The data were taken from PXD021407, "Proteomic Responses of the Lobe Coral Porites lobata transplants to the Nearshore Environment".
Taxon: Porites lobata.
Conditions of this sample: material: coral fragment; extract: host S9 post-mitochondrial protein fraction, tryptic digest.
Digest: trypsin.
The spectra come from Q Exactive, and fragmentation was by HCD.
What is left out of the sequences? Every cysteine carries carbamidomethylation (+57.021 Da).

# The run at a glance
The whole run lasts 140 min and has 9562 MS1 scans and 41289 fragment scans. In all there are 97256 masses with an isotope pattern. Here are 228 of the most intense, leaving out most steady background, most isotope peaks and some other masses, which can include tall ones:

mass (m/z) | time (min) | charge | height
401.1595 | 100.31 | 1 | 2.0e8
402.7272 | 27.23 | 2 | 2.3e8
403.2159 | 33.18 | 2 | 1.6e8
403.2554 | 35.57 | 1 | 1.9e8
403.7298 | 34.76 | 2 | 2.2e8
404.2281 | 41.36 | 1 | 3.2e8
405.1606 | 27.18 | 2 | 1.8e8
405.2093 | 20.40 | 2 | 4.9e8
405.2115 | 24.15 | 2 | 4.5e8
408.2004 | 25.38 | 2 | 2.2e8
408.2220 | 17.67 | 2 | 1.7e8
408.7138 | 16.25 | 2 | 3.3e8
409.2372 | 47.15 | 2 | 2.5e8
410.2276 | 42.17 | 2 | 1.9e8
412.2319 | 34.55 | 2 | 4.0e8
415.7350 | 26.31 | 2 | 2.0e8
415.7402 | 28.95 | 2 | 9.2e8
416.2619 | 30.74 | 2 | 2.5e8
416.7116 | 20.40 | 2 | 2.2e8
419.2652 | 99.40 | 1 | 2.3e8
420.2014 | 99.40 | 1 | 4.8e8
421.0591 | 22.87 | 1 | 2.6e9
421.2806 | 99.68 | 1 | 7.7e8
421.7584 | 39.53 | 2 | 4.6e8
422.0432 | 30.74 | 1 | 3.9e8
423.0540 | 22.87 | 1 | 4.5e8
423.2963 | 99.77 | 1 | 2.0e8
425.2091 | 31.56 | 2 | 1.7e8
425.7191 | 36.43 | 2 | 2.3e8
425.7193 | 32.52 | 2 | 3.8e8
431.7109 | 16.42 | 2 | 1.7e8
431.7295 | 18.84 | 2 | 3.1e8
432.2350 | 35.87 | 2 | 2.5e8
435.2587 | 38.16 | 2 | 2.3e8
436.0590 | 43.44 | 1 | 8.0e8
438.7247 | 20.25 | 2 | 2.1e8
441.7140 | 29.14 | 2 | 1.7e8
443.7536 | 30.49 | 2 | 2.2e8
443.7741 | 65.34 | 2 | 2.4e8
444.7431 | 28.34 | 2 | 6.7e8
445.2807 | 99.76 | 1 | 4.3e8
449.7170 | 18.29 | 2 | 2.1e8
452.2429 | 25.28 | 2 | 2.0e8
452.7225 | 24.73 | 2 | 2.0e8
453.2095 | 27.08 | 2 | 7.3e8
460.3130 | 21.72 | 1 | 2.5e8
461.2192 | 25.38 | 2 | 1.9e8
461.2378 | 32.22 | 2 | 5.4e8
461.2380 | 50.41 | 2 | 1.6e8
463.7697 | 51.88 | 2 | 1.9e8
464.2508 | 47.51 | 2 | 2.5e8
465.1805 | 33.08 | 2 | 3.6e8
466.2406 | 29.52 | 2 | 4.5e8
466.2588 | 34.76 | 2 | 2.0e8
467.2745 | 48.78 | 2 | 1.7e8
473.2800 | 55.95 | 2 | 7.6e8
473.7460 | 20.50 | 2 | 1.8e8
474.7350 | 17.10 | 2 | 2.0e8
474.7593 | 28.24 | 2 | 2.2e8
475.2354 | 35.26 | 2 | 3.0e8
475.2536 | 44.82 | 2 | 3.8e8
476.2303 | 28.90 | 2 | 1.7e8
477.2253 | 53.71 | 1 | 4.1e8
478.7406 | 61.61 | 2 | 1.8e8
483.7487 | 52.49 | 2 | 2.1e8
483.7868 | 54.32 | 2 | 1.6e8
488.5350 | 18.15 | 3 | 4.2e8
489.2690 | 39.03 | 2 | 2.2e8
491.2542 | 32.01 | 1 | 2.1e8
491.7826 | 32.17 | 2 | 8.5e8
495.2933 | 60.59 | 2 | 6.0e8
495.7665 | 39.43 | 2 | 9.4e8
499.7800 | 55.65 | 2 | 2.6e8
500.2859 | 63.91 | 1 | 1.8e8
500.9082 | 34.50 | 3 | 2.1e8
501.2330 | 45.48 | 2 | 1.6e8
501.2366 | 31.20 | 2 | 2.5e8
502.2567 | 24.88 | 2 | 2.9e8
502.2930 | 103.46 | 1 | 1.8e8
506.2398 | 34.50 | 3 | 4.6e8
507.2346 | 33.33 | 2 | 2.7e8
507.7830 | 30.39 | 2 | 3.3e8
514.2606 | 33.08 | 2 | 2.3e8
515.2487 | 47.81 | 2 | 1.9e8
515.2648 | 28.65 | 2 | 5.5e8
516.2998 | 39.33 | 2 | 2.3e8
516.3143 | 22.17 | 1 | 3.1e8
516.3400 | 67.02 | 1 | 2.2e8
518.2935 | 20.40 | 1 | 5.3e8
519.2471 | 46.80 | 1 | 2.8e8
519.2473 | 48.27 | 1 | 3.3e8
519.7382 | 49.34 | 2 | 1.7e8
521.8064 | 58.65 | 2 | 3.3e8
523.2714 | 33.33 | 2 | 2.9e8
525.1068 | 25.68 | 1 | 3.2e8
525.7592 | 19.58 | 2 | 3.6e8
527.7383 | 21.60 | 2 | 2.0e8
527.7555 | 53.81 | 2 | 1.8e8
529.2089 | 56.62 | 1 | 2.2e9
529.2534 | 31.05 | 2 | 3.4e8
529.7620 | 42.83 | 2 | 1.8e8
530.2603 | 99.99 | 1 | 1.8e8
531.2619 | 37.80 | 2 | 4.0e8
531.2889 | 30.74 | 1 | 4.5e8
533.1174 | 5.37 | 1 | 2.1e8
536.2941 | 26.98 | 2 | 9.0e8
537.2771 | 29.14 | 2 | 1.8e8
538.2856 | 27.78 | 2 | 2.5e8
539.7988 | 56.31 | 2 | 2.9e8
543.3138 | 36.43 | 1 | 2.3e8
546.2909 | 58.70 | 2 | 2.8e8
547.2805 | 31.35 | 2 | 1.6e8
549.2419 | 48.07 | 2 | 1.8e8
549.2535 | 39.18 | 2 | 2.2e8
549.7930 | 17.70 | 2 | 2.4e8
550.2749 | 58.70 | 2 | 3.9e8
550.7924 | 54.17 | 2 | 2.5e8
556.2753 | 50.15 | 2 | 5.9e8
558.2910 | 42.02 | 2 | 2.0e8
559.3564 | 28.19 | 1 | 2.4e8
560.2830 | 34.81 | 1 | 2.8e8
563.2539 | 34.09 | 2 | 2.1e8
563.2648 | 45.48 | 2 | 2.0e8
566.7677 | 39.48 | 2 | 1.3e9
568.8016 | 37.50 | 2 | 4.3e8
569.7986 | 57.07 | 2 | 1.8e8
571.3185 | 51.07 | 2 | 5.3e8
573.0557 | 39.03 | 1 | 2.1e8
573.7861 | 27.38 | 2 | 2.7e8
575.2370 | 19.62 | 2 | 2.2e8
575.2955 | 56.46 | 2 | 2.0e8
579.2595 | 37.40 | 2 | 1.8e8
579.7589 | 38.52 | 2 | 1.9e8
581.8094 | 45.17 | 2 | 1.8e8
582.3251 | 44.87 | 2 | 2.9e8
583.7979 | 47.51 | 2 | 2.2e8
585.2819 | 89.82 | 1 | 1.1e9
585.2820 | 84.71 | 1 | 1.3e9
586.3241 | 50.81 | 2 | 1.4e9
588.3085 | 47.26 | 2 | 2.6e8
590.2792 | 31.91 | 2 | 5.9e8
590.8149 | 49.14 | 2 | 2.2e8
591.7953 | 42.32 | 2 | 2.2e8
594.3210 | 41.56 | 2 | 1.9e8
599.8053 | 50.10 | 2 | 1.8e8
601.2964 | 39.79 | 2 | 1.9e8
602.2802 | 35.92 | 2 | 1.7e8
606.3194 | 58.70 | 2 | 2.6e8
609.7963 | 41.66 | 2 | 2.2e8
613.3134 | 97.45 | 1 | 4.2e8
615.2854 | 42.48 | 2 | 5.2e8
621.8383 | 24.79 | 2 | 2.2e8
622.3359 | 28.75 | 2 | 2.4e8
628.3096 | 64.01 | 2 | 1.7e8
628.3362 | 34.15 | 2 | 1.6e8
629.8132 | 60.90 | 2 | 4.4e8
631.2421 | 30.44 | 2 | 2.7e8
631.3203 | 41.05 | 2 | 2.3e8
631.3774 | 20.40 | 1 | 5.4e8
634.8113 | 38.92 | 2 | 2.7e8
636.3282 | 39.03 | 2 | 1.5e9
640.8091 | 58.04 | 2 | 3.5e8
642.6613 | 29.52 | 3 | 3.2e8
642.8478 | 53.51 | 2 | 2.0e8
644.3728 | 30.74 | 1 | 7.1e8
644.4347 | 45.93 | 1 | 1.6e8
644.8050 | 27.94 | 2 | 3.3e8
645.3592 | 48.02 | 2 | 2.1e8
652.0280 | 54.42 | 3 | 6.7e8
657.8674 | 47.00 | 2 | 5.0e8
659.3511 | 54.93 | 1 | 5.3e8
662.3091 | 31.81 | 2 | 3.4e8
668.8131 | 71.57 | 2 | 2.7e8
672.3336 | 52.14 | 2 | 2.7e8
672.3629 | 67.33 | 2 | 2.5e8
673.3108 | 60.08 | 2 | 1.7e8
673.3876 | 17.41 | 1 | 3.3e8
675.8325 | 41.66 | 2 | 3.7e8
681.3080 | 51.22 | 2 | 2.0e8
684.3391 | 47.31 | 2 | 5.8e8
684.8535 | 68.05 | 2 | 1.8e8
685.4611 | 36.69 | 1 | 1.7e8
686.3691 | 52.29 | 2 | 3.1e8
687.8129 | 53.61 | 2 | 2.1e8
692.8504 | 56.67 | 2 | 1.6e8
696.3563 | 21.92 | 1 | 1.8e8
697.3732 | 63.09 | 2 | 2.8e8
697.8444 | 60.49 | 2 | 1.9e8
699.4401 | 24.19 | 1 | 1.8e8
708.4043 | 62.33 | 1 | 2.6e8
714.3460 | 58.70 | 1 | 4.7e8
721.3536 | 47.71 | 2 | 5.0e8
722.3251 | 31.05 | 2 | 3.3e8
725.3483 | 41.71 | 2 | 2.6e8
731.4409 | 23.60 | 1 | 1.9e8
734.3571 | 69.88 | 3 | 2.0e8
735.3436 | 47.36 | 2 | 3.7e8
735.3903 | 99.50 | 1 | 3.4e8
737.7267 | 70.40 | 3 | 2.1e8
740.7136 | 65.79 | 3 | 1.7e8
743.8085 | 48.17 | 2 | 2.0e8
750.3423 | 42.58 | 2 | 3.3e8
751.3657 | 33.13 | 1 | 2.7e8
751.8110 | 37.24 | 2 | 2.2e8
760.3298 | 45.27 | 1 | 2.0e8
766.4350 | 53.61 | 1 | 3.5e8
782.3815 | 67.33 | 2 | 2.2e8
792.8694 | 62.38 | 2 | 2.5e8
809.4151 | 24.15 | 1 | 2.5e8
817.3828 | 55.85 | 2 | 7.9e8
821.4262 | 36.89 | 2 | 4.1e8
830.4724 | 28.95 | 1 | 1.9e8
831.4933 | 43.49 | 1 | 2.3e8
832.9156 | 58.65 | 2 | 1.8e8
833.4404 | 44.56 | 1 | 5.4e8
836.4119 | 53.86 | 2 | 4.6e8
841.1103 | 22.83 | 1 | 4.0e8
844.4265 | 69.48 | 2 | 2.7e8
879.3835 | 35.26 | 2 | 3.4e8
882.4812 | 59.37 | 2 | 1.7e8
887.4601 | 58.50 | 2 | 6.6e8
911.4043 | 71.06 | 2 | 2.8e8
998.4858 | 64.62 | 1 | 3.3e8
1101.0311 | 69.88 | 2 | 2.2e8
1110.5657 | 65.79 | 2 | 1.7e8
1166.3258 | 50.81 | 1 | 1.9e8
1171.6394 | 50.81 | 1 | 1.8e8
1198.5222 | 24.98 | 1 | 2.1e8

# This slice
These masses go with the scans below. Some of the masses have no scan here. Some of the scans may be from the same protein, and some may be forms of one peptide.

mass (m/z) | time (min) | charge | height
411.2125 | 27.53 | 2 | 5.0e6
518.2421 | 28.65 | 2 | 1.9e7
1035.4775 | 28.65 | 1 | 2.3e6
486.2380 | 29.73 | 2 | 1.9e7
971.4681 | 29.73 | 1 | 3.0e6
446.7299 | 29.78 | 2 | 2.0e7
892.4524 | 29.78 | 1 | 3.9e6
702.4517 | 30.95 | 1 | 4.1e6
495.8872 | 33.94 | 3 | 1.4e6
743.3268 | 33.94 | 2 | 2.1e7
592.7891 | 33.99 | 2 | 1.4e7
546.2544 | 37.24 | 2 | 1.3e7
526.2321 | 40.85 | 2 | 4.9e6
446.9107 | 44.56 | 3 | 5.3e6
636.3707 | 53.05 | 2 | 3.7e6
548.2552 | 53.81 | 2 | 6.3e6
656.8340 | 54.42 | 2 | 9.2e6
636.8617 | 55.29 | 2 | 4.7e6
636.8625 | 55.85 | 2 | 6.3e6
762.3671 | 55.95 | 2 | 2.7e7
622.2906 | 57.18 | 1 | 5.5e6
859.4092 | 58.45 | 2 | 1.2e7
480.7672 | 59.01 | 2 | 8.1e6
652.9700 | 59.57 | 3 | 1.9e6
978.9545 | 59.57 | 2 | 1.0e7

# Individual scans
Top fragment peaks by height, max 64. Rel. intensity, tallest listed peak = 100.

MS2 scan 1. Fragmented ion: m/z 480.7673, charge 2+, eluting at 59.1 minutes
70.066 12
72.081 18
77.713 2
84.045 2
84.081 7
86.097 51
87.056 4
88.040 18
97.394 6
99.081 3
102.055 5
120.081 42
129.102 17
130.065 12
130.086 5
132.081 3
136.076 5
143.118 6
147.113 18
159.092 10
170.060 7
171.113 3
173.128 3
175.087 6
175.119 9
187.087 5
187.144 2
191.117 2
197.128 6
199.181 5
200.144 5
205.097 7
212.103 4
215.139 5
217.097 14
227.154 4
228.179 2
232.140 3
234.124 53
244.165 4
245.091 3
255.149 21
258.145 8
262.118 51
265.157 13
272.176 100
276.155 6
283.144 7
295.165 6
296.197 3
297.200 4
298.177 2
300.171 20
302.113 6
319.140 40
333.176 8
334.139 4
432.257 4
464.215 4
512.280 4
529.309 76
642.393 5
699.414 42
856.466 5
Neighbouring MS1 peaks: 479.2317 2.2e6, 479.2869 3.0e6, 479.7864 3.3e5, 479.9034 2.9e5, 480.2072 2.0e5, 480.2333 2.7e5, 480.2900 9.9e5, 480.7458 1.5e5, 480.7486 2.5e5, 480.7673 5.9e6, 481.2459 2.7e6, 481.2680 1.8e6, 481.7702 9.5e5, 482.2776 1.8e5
Annotation: y1 (175.119); y2 (232.140); y4 (432.257); y5 (529.309); y5^2 (265.157); y6 (642.393); y7 (699.414); b2 (262.118); b3 (319.140); y5-NH3 (512.280); b2-NH3 (245.091); b3-NH3 (302.113); a1 (87.056); a2 (234.124); int GL-CO (143.118); int GL (171.113); int FG (205.097); int SIG (258.145); int LPS (298.177); Imm-P (70.066); Imm-L/I (86.097); Imm-F (120.081)
Peptide candidates: {"NFGLPSIGR": "near certain"}
Source protein: propionyl-CoA carboxylase (PLOB_00015632, A0ABN8R784)

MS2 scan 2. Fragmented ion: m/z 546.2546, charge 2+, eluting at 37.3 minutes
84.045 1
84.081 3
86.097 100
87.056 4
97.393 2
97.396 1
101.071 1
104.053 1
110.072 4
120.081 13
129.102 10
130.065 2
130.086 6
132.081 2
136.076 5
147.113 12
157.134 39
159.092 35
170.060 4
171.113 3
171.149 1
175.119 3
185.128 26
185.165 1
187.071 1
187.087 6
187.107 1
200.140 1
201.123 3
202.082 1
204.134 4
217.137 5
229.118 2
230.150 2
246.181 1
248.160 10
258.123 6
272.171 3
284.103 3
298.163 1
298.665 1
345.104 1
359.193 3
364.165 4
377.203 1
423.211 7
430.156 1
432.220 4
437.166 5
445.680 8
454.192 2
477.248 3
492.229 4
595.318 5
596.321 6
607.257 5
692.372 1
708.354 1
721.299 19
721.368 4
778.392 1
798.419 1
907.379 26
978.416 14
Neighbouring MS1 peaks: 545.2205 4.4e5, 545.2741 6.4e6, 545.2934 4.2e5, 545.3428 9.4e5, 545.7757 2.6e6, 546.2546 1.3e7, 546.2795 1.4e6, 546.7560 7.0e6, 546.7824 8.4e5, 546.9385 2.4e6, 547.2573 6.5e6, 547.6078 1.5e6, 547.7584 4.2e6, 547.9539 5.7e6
Annotation: y1 (147.113); y2 (248.160); y3 (377.203); y4 (492.229); y5 (607.257); y6 (721.299); y7 (907.379); y7^2 (454.192); y8 (978.416); b2 (185.128); y1-H2O (129.102); y1-NH3 (130.086); y2-H2O (230.150); y3-H2O (359.193); y7-NH3^2 (445.680); a2 (157.134); int AW (258.123); int NDD (345.104); Imm-E-H2O (84.045); Imm-K-NH3 (84.081); Imm-L/I (86.097); Imm-N (87.056); Imm-W (159.092)
Peptide candidates: {"IAWNDDETK": "near certain"}
Source protein: propionyl-CoA carboxylase (PLOB_00015632, A0ABN8R784)

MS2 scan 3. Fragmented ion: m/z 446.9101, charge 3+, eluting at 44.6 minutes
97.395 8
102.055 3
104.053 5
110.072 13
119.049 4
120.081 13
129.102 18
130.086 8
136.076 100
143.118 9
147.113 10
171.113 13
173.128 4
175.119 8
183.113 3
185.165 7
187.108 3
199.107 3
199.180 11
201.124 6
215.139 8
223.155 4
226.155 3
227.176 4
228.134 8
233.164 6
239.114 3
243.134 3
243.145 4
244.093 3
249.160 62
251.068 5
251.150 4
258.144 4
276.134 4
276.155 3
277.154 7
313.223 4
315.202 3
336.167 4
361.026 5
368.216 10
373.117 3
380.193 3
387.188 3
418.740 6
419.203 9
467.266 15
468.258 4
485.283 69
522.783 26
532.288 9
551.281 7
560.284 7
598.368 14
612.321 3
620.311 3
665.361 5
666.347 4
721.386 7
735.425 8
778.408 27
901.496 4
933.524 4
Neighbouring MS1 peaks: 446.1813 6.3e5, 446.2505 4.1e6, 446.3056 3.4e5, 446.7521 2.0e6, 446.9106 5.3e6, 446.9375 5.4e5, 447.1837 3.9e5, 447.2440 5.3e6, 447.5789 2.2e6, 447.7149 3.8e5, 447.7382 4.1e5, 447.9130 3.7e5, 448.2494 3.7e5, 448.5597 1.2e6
Annotation: y1 (175.119); y4 (485.283); y4^2 (243.145); y5 (598.368); y6 (735.425); y6^2 (368.216); y7^2 (418.740); y8 (933.524); y8^2 (467.266); b2 (277.154); y4-NH3 (468.258); y9-H2O^2 (522.783); a2 (249.160); int PT-CO (171.113); int PT (199.107); int IE-CO (215.139); int HI-CO (223.155); int TH (239.114); int IE (243.134); int HI (251.150); int PTH (336.167); Imm-E (102.055); Imm-H (110.072); Imm-Y (136.076)
Peptide candidates: {"YIEPTHIPNVR": "near certain"}
Source protein: propionyl-CoA carboxylase (PLOB_00015632, A0ABN8R784)

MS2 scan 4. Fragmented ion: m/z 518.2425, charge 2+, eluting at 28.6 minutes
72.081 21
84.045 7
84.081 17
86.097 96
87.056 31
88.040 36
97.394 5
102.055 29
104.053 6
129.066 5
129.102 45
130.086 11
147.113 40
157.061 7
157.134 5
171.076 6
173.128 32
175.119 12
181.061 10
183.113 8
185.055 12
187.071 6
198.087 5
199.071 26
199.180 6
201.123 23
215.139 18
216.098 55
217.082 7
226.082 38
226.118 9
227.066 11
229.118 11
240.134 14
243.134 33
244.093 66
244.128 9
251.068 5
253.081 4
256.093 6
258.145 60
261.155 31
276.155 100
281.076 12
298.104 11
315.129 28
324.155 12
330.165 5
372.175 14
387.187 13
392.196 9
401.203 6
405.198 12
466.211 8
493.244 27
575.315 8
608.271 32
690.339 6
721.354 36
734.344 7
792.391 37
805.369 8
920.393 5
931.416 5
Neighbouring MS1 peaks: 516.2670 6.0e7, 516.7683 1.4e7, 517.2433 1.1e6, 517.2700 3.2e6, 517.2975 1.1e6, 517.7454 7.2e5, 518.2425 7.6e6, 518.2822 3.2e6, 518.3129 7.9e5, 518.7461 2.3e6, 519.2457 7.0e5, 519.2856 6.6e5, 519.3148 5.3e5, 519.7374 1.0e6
Annotation: y1 (147.113); y2 (261.155); y3 (392.196); y4 (493.244); y5 (608.271); y6 (721.354); y7 (792.391); b2 (244.093); b3 (315.129); y1-H2O (129.102); y1-NH3 (130.086); y2-NH3 (244.128); b2-H2O (226.082); b2-NH3 (227.066); b3-NH3 (298.104); a1 (87.056); a2 (216.098); int DT-H2O (199.071); int LD-CO (201.123); int DT (217.082); int LD (229.118); int LDT (330.165); int ALDT (401.203); Imm-E-H2O (84.045); Imm-K-NH3 (84.081); Imm-L/I (86.097); Imm-D (88.040); Imm-E (102.055); Imm-M (104.053)
Peptide candidates: {"NEALDTMNK": "near certain"}
Source protein: propionyl-CoA carboxylase (PLOB_00015632, A0ABN8R784)

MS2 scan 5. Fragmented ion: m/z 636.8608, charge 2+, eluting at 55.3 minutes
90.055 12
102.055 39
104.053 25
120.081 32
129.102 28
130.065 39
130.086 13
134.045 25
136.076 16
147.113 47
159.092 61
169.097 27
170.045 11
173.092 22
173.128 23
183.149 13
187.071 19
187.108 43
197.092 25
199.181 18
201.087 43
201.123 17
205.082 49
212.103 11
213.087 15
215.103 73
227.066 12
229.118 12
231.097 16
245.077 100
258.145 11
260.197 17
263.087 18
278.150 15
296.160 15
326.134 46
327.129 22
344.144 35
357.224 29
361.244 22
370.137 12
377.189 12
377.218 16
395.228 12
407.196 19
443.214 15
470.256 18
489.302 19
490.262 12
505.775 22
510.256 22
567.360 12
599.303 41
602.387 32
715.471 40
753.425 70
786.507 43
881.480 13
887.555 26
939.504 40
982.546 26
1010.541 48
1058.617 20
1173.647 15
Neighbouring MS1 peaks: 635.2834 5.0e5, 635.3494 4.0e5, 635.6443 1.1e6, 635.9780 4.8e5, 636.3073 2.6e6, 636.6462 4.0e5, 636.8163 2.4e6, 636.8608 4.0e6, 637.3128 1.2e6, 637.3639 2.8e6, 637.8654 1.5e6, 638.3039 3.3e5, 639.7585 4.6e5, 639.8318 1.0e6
Annotation: y1 (147.113); y2 (260.197); y3 (361.244); y4 (489.302); y5 (602.387); y6 (715.471); y7 (786.507); y8 (887.555); y10 (1058.617); y11 (1173.647); b2 (215.103); y1-H2O (129.102); y1-NH3 (130.086); b2-H2O (197.092); a2 (187.108)
Peptide candidates: {"VN[+0.9840]GNTALLQTLK": "near certain"}
Source protein: propionyl-CoA carboxylase (PLOB_00015632, A0ABN8R784)

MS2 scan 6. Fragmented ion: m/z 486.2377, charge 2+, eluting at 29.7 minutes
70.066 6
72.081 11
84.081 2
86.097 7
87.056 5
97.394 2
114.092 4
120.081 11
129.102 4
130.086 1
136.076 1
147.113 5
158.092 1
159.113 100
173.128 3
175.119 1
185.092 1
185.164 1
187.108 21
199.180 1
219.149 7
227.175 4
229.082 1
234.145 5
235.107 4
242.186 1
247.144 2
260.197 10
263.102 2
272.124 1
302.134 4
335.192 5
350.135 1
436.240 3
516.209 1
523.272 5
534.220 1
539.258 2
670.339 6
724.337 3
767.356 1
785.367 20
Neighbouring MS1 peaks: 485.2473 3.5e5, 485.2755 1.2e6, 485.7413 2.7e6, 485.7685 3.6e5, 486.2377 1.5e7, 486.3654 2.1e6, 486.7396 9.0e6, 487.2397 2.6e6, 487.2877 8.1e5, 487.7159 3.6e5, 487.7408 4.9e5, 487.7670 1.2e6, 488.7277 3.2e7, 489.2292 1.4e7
Annotation: y1 (147.113); y2 (234.145); y3 (335.192); y4 (436.240); y5 (523.272); y6 (670.339); y7 (785.367); b2 (187.108); b3 (302.134); y1-H2O (129.102); y1-NH3 (130.086); y7-H2O (767.356); a2 (159.113); int FS (235.107); int DF (263.102); int DFS (350.135); Imm-V (72.081); Imm-K-NH3 (84.081); Imm-F (120.081)
Peptide candidates: {"SVDFSTTSK": "near certain"}
Source protein: propionyl-CoA carboxylase (PLOB_00015632, A0ABN8R784)

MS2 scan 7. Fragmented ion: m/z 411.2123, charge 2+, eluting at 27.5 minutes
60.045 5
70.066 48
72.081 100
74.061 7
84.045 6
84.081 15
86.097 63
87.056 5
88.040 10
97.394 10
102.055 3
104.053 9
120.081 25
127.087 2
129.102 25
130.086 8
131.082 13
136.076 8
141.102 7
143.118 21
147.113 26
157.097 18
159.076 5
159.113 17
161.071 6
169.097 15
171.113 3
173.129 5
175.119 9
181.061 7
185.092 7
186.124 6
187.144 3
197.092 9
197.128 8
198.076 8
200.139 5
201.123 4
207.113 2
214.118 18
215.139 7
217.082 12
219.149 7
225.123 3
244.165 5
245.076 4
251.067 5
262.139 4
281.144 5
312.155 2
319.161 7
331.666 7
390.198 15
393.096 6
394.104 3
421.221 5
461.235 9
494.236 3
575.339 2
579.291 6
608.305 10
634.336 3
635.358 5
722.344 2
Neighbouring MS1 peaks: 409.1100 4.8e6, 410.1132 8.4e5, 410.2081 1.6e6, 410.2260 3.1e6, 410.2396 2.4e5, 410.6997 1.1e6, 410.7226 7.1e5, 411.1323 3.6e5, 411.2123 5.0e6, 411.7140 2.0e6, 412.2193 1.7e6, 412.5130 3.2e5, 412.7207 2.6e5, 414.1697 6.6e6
Annotation: y1 (147.113); y2 (262.139); y3 (319.161); y4 (390.198); y5 (461.235); y6 (608.305); y7 (722.344); b2 (214.118); y1-H2O (129.102); y1-NH3 (130.086); b2-NH3 (197.092); a2 (186.124); Imm-V (72.081); Imm-K-NH3 (84.081); Imm-N (87.056); Imm-D (88.040); Imm-F (120.081)
Peptide candidates: {"VNFAAGDK": "near certain"}
Source protein: propionyl-CoA carboxylase (PLOB_00015632, A0ABN8R784)

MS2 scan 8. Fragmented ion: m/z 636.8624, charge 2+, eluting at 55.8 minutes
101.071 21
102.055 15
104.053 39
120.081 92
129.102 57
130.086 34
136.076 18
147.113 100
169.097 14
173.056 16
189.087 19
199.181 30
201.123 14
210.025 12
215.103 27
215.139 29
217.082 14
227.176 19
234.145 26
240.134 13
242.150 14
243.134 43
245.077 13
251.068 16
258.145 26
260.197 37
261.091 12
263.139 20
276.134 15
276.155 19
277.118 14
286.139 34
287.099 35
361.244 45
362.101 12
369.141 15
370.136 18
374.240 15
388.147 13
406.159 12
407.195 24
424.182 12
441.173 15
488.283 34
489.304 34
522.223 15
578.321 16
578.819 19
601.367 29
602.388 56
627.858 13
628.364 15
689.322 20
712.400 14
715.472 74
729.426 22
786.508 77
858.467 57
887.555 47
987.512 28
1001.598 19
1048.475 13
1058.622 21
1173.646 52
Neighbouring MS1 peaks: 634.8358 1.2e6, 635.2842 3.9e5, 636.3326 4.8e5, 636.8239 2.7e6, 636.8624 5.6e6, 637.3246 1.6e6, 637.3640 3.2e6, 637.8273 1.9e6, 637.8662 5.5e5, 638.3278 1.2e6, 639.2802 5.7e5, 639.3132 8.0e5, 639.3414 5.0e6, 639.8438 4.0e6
The same precursor as scan 5. The peaks in common include that scan's y3, y4, y5, y6, y7, y8, y10 and y11.
Annotation: y1 (147.113); y2 (260.197); y3 (361.244); y4 (489.304); y5 (602.388); y6 (715.472); y7 (786.508); y8 (887.555); y9 (1001.598); y10 (1058.622); y11 (1173.646); b2 (215.103); y1-H2O (129.102); y1-NH3 (130.086); y11-H2O^2 (578.321); y11-NH3^2 (578.819); b4-NH3 (369.141); prec-H2O^2 (627.858); int N[+0.9840]GN (287.099); int N[+0.9840]GNT (388.147); Imm-Q (101.071); prec-H2O^2 iso1 (628.364)
Peptide candidates: {"VN[+0.9840]GNTALLQTLK": "near certain"}
Source protein: propionyl-CoA carboxylase (PLOB_00015632, A0ABN8R784)

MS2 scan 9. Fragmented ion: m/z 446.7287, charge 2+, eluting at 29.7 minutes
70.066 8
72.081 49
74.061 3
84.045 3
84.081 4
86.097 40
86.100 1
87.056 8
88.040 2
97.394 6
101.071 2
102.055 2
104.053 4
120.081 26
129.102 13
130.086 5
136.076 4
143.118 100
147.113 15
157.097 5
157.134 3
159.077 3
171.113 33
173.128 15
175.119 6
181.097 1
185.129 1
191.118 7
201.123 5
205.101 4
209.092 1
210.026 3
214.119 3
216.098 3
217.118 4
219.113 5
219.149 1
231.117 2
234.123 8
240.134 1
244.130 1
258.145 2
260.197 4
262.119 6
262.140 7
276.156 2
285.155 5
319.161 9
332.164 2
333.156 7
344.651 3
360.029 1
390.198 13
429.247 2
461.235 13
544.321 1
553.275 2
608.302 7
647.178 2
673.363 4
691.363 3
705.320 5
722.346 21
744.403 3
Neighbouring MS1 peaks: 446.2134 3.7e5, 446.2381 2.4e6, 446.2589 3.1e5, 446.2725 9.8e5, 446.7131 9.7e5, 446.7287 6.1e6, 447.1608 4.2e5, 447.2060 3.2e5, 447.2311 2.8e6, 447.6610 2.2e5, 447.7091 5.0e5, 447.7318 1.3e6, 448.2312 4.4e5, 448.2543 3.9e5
Compared with scan 7, the neutral mass is about 71.03 Da heavier. The peaks in common include that scan's y1, y2, y3, y4, y5, y6 and y7. Shifted by that mass: that scan's b2 to 285.155 (b3 here).
Annotation: y1 (147.113); y2 (262.140); y3 (319.161); y4 (390.198); y5 (461.235); y6 (608.302); y7 (722.346); b2 (171.113); b3 (285.155); y1-H2O (129.102); y1-NH3 (130.086); y2-H2O (244.130); y7-NH3 (705.320); a2 (143.118); int FA-CO (191.118); int VN (214.119); int FA (219.113); int NF-CO (234.123); int NF (262.119); int NFA (333.156); Imm-V (72.081); Imm-K-NH3 (84.081); Imm-N (87.056); Imm-D (88.040); Imm-F (120.081)
Peptide candidates: {"AVNFAAGDK": "near certain"}
Source protein: propionyl-CoA carboxylase (PLOB_00015632, A0ABN8R784)

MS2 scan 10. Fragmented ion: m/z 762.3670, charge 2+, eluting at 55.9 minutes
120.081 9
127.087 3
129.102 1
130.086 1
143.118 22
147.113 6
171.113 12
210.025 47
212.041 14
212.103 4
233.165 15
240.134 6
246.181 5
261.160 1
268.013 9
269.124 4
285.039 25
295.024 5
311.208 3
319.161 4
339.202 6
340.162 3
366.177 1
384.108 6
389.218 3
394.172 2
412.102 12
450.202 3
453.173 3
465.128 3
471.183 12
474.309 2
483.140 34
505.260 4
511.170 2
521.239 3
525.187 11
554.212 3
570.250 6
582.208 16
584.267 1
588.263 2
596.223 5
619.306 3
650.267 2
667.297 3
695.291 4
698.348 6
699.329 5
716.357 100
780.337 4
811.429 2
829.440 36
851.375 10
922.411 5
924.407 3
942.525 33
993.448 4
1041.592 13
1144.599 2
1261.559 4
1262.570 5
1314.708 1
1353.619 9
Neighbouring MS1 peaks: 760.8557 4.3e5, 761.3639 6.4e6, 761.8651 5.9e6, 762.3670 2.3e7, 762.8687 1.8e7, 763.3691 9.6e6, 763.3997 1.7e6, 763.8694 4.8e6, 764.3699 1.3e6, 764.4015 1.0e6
Annotation: y1 (147.113); y3 (319.161); y4 (450.202); y5 (521.239); y7 (780.337); y8 (851.375); y9 (922.411); y10 (993.448); y13 (1261.559); b2 (261.160); y1-H2O (129.102); y1-NH3 (130.086); a2 (233.165); Imm-F (120.081); y13 iso1 (1262.570)
Peptide candidates: {"FIGPNAAAMQAMGDK picked at isotope +2": "very likely"}
Source protein: propionyl-CoA carboxylase (PLOB_00015632, A0ABN8R784)

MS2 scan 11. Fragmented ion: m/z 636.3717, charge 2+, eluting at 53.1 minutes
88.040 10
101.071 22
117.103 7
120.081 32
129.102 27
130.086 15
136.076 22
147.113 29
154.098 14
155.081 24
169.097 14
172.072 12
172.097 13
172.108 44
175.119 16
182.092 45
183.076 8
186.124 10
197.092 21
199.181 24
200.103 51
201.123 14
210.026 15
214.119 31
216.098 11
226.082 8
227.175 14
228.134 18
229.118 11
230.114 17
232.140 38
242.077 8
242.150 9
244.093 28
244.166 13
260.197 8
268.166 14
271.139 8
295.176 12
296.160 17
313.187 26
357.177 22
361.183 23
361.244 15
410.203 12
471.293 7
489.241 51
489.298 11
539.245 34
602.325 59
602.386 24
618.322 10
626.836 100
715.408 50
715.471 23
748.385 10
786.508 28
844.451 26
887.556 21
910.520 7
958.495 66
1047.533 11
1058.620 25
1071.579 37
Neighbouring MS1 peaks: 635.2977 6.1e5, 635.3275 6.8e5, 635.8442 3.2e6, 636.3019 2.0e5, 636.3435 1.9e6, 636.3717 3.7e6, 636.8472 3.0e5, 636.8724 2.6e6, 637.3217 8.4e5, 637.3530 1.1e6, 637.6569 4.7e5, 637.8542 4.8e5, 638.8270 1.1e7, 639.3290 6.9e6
Against scan 5, the neutral mass is about 0.98 Da lighter. The peaks in common include scan 5's y2, y3, y4, y5, y6, y7, y8 and y10. Shifted by that mass: that scan's b2 to 214.119.
Annotation: y1 (147.113); y2 (260.197); y3 (361.244); y4 (489.298); y5 (602.386); y6 (715.471); y7 (786.508); y8 (887.556); y10 (1058.620); b2 (214.119); b3 (271.139); y1-H2O (129.102); y1-NH3 (130.086); y4-H2O (471.293); b2-NH3 (197.092); a2 (186.124); Imm-Q (101.071)
Peptide candidates: {"VNGNTALLQTLK": "near certain"}
Source protein: propionyl-CoA carboxylase (PLOB_00015632, A0ABN8R784)

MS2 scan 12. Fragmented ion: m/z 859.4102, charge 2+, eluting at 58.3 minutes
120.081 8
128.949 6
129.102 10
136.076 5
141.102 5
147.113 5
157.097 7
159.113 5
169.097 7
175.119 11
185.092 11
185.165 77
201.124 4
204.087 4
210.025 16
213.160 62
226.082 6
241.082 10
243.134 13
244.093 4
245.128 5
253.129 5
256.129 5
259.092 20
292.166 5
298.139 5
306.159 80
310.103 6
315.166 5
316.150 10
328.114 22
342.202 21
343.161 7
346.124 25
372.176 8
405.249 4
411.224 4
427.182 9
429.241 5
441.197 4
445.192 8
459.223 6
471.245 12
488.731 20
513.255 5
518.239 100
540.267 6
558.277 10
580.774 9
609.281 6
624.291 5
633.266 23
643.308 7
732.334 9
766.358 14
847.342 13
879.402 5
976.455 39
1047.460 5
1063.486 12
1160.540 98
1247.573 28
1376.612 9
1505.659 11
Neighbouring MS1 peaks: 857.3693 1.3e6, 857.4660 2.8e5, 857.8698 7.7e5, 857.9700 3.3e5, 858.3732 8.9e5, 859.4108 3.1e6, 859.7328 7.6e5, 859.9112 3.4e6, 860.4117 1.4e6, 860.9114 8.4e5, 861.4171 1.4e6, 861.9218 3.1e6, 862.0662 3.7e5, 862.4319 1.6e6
Annotation: y1 (175.119); y2 (306.159); y4 (518.239); y5 (633.266); y6 (732.334); y7 (879.402); y8 (976.455); y8^2 (488.731); y9 (1063.486); y10 (1160.540); y10^2 (580.774); y11 (1247.573); y11^2 (624.291); y12 (1376.612); y13 (1505.659); b2 (213.160); b3 (342.202); b4 (471.245); b5 (558.277); b5-H2O (540.267); a2 (185.165); int SP-CO (157.097); int SP (185.092); int EE-H2O (241.082); int IE (243.134); int PF (245.128); int EE (259.092); int DPD (328.114); int EES (346.124); int IEE (372.176); int VDPD (427.182); int PFVD (459.223); int PSPFVD (643.308); Imm-F (120.081)
Peptide candidates: {"VIEESPSPFVDPDMR": "near certain"}
Source protein: propionyl-CoA carboxylase (PLOB_00015632, A0ABN8R784)

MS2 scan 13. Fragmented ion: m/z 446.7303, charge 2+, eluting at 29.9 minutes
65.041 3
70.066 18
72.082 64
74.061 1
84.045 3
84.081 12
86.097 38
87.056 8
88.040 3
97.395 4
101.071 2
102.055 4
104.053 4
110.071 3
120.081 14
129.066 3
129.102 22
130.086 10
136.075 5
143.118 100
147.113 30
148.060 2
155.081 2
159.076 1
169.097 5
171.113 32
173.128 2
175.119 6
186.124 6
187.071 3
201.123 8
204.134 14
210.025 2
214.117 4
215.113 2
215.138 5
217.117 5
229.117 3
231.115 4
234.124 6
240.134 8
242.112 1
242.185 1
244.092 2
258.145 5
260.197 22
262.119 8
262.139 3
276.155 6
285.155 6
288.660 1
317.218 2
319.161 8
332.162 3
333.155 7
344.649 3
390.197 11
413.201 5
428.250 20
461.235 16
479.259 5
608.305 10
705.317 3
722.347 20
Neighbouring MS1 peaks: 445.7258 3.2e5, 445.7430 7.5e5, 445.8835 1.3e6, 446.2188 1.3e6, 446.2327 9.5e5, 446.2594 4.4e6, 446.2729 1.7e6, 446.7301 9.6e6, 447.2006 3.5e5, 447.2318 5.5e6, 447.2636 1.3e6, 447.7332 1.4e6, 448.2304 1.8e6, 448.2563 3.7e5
The same precursor as scan 9 and at about the same time. The peaks in common include that scan's b3, y1, y2, y3, y4, y5, y6 and y7.
Annotation: y1 (147.113); y2 (262.139); y3 (319.161); y4 (390.197); y5 (461.235); y6 (608.305); y7 (722.347); b2 (171.113); b3 (285.155); y1-H2O (129.102); y1-NH3 (130.086); y7-NH3 (705.317); a2 (143.118); int AG-CO (101.071); int AG (129.066); int VN-CO (186.124); int VN (214.117); int NF-CO (234.124); int AGD (244.092); int NF (262.119); int NFA (333.155); Imm-V (72.082); Imm-K-NH3 (84.081); Imm-N (87.056); Imm-D (88.040); Imm-F (120.081)
Peptide candidates: {"AVNFAAGDK": "near certain"}
Source protein: propionyl-CoA carboxylase (PLOB_00015632, A0ABN8R784)

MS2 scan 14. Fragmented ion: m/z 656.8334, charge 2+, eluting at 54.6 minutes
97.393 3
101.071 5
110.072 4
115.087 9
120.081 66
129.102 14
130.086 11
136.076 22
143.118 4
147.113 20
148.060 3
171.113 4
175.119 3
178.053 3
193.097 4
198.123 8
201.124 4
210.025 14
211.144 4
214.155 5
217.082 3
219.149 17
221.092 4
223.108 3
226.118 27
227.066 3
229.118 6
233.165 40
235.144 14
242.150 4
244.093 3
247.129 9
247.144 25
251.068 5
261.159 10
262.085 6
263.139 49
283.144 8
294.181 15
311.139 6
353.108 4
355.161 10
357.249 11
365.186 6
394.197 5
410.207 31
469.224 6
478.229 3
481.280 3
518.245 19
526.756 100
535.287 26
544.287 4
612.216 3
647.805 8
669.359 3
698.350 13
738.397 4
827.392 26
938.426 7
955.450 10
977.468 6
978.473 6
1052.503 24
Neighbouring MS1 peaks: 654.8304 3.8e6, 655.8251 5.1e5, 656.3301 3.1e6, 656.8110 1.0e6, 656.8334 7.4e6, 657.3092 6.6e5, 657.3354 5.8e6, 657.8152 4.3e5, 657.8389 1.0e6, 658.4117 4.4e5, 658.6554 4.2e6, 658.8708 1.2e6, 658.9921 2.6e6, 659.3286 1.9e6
Annotation: y1 (147.113); y2 (294.181); y5 (535.287); y6 (698.350); y7 (827.392); y8 (955.450); y8^2 (478.229); y9 (1052.503); y9^2 (526.756); b2 (261.159); y1-H2O (129.102); y1-NH3 (130.086); y8-NH3 (938.426); y8-H2O^2 (469.224); y9-NH3^2 (518.245); a2 (233.165); int PQ-CO (198.123); int LP (211.144); int PQ (226.118); int PQE (355.161); Imm-Q (101.071); Imm-F (120.081); Imm-Y (136.076)
Peptide candidates: {"FLPQEYPSGFK": "near certain"}
Source protein: propionyl-CoA carboxylase (PLOB_00015632, A0ABN8R784)

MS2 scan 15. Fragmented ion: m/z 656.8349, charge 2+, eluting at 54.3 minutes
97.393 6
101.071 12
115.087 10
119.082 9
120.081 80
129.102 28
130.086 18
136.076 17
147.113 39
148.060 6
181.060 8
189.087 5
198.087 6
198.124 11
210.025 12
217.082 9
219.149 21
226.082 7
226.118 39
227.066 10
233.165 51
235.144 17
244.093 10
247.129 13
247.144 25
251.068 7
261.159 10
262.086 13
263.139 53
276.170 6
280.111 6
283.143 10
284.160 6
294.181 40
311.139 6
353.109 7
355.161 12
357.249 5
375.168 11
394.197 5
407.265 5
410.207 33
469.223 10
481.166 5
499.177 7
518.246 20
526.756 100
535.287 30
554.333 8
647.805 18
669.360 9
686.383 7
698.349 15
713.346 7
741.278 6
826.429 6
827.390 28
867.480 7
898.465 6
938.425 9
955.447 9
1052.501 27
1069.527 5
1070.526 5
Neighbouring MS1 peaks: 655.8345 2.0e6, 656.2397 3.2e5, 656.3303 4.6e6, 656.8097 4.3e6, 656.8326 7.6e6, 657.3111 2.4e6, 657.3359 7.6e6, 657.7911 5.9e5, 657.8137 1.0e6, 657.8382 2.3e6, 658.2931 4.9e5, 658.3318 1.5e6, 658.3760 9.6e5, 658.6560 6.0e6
Same precursor as scan 14 and at about the same time. The peaks in common include that scan's y1, y2, y5, y6, y7, y8, y9 and y9^2.
Annotation: y1 (147.113); y2 (294.181); y5 (535.287); y6 (698.349); y7 (827.390); y8 (955.447); y9 (1052.501); y9^2 (526.756); b2 (261.159); y1-H2O (129.102); y1-NH3 (130.086); y2-H2O (276.170); y8-NH3 (938.425); y8-H2O^2 (469.223); y9-NH3^2 (518.246); a2 (233.165); int PQ-CO (198.124); int PQ (226.118); int PQE (355.161); Imm-Q (101.071); Imm-F (120.081); Imm-Y (136.076)
Peptide candidates: {"FLPQEYPSGFK": "near certain"}
Source protein: propionyl-CoA carboxylase (PLOB_00015632, A0ABN8R784)

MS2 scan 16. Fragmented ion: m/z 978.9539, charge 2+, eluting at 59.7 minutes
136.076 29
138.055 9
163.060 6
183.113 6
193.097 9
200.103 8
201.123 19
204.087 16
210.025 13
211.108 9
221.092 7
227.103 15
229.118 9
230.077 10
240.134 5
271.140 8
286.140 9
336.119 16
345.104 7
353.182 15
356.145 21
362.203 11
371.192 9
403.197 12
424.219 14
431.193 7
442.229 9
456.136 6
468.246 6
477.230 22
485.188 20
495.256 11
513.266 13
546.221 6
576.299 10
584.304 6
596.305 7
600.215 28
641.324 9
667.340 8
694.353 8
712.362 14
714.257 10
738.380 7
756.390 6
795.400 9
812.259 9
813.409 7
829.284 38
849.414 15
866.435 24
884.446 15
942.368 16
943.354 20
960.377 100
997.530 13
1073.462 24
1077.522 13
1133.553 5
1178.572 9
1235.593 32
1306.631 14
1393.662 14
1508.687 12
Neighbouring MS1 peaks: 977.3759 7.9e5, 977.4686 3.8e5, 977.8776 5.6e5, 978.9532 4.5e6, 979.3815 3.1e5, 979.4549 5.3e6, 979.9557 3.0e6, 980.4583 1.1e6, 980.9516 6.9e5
Annotation: y3 (362.203); y4 (477.230); y5 (576.299); y7 (849.414); y9 (1077.522); y10 (1178.572); y11 (1235.593); y12 (1306.631); y13 (1393.662); y14 (1508.687); b2 (229.118); b3 (286.140); b2-H2O (211.108); b4-H2O (431.193); b5-H2O (546.221); a2 (201.123); int GYD (336.119); Imm-Y (136.076)
Peptide candidates: {"EVGYDSAGTVECLVDSQK": "very likely"}
Source protein: propionyl-CoA carboxylase (PLOB_00015632, A0ABN8R784)

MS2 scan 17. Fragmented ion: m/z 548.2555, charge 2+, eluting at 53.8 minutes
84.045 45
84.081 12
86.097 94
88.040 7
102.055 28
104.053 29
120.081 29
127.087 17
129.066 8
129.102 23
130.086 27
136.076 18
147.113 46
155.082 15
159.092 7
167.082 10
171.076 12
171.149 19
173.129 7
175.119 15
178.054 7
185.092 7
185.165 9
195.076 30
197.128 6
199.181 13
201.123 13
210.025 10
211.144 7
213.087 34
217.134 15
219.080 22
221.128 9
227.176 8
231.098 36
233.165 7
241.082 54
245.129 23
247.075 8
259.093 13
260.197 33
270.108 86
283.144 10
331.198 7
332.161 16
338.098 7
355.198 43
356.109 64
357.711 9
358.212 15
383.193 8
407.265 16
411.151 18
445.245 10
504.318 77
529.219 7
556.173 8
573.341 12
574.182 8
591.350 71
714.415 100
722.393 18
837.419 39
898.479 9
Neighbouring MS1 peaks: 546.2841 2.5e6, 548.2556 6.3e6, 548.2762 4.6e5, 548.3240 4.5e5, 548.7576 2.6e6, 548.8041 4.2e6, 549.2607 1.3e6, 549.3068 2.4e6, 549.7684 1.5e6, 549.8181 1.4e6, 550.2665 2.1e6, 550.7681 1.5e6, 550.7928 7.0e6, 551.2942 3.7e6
Annotation: y1 (147.113); y2 (260.197); y3 (407.265); y4 (504.318); y5 (591.350); y6 (722.393); y7 (837.419); b2 (259.093); y1-H2O (129.102); y1-NH3 (130.086); y5-H2O (573.341); b2-H2O (241.082); b3-H2O (356.109); b5-H2O (574.182); a1 (102.055); a2 (231.098); int SP-H2O (167.082); int SP (185.092); int PF-CO (217.134); int MS (219.080); int PF (245.129); int DM (247.075); int SPF (332.161); int PFL (358.212); int SPFL (445.245); Imm-E-H2O (84.045); Imm-K-NH3 (84.081); Imm-L/I (86.097); Imm-D (88.040); Imm-M (104.053); Imm-F (120.081)
Peptide candidates: {"EEDMSPFLK": "near certain"}
Source protein: propionyl-CoA carboxylase (PLOB_00015632, A0ABN8R784)

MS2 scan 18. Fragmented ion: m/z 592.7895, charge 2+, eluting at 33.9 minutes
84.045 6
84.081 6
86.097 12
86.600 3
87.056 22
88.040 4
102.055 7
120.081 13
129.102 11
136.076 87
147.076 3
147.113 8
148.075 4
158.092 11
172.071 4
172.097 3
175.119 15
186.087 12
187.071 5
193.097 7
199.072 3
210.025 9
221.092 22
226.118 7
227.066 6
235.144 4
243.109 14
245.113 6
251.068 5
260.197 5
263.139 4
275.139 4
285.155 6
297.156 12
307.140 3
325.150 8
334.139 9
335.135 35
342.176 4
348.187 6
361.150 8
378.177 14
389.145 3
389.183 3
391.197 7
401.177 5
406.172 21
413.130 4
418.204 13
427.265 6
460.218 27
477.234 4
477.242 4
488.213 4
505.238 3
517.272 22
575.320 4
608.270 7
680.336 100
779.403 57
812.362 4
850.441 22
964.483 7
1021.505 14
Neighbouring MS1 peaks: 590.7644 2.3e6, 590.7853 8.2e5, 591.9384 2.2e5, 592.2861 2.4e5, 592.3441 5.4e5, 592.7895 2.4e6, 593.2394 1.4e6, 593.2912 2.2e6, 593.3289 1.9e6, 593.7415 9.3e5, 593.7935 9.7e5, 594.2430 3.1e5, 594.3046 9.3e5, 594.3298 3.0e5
Annotation: y1 (175.119); y3 (418.204); y4 (517.272); y5 (680.336); y6 (779.403); y7 (850.441); y8 (964.483); y9 (1021.505); b2 (221.092); b3 (335.135); b4 (406.172); b5 (505.238); y1-NH3 (158.092); y3-NH3 (401.177); b4-NH3 (389.145); b5-NH3 (488.213); a2 (193.097); a3 (307.140); a4 (378.177); a5 (477.242); int GN (172.071); int NA (186.087); int VY-CO (235.144); int GNA (243.109); int VY (263.139); int NAV (285.155); int GNAV (342.176); Imm-E-H2O (84.045); Imm-N (87.056); Imm-E (102.055); Imm-Y (136.076)
Peptide candidates: {"YGNAVYVNER": "near certain"}
Source protein: propionyl-CoA carboxylase (PLOB_00015632, A0ABN8R784)

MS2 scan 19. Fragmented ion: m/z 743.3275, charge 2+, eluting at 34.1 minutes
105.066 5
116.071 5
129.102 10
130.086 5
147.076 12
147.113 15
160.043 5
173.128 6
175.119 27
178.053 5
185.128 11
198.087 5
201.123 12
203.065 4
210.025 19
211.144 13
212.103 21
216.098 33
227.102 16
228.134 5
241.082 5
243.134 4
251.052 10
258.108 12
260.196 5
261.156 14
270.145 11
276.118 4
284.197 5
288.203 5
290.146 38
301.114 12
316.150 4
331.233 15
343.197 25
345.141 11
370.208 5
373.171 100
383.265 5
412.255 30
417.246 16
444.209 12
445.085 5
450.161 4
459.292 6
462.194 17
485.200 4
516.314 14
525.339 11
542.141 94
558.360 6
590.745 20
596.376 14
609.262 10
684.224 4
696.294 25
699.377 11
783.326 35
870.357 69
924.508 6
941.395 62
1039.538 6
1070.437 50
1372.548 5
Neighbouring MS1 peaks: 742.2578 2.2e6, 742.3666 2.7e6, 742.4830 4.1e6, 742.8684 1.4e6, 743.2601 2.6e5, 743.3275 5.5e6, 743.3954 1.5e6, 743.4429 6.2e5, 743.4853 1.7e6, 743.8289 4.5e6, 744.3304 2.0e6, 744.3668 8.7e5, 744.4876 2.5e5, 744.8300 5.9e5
Annotation: y1 (175.119); y2 (290.146); y4 (462.194); y5 (609.262); y6 (696.294); y7 (783.326); y8 (870.357); y9 (941.395); y10 (1070.437); y13 (1372.548); b2 (201.123); y11-H2O^2 (590.745); b3-H2O (270.145); a2 (173.128); int SQE (345.141)
Peptide candidates: {"LSSQEASSSFGDDR": "near certain"}
Source protein: propionyl-CoA carboxylase (PLOB_00015632, A0ABN8R784)

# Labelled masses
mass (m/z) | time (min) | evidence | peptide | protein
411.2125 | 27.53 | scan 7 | VNFAAGDK | propionyl-CoA carboxylase (A0ABN8R784)
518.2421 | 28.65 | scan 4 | NEALDTMNK | propionyl-CoA carboxylase (A0ABN8R784)
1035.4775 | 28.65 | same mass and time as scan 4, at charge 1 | NEALDTMNK | propionyl-CoA carboxylase (A0ABN8R784)
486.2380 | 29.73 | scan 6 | SVDFSTTSK | propionyl-CoA carboxylase (A0ABN8R784)
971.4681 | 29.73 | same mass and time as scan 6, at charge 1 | SVDFSTTSK | propionyl-CoA carboxylase (A0ABN8R784)
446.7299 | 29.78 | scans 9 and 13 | AVNFAAGDK | propionyl-CoA carboxylase (A0ABN8R784)
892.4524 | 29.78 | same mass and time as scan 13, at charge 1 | AVNFAAGDK | propionyl-CoA carboxylase (A0ABN8R784)
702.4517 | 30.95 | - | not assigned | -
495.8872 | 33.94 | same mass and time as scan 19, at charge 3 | LSSQEASSSFGDDR | propionyl-CoA carboxylase (A0ABN8R784)
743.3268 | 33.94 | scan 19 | LSSQEASSSFGDDR | propionyl-CoA carboxylase (A0ABN8R784)
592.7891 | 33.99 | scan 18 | YGNAVYVNER | propionyl-CoA carboxylase (A0ABN8R784)
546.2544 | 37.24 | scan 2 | IAWNDDETK | propionyl-CoA carboxylase (A0ABN8R784)
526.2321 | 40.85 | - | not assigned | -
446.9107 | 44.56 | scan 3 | YIEPTHIPNVR | propionyl-CoA carboxylase (A0ABN8R784)
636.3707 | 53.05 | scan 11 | VNGNTALLQTLK | propionyl-CoA carboxylase (A0ABN8R784)
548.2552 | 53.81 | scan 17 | EEDMSPFLK | propionyl-CoA carboxylase (A0ABN8R784)
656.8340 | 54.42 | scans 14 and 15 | FLPQEYPSGFK | propionyl-CoA carboxylase (A0ABN8R784)
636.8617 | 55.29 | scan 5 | VN[+0.9840]GNTALLQTLK | propionyl-CoA carboxylase (A0ABN8R784)
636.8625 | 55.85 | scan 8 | VN[+0.9840]GNTALLQTLK | propionyl-CoA carboxylase (A0ABN8R784)
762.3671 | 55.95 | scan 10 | FIGPNAAAMQAMGDK picked at isotope +2 | propionyl-CoA carboxylase (A0ABN8R784)
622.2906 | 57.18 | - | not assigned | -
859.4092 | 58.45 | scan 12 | VIEESPSPFVDPDMR | propionyl-CoA carboxylase (A0ABN8R784)
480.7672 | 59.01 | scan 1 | NFGLPSIGR | propionyl-CoA carboxylase (A0ABN8R784)
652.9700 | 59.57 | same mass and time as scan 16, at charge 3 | EVGYDSAGTVECLVDSQK | propionyl-CoA carboxylase (A0ABN8R784)
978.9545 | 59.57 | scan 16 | EVGYDSAGTVECLVDSQK | propionyl-CoA carboxylase (A0ABN8R784)

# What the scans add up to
- Scans 1, 2, 3, 4, 5, 6, 7, 8, 9, 10, 11, 12, 13, 14, 15, 16, 17, 18 and 19: 15 peptides of propionyl-CoA carboxylase (PLOB_00015632, A0ABN8R784). These scans cover residues 152-166, 218-226, 231-244, 266-275, 286-300, 313-330, 395-403, 407-417, 447-455, 490-500, 577-585, 595-606, 642-650 and 696-704 of its 720 residues.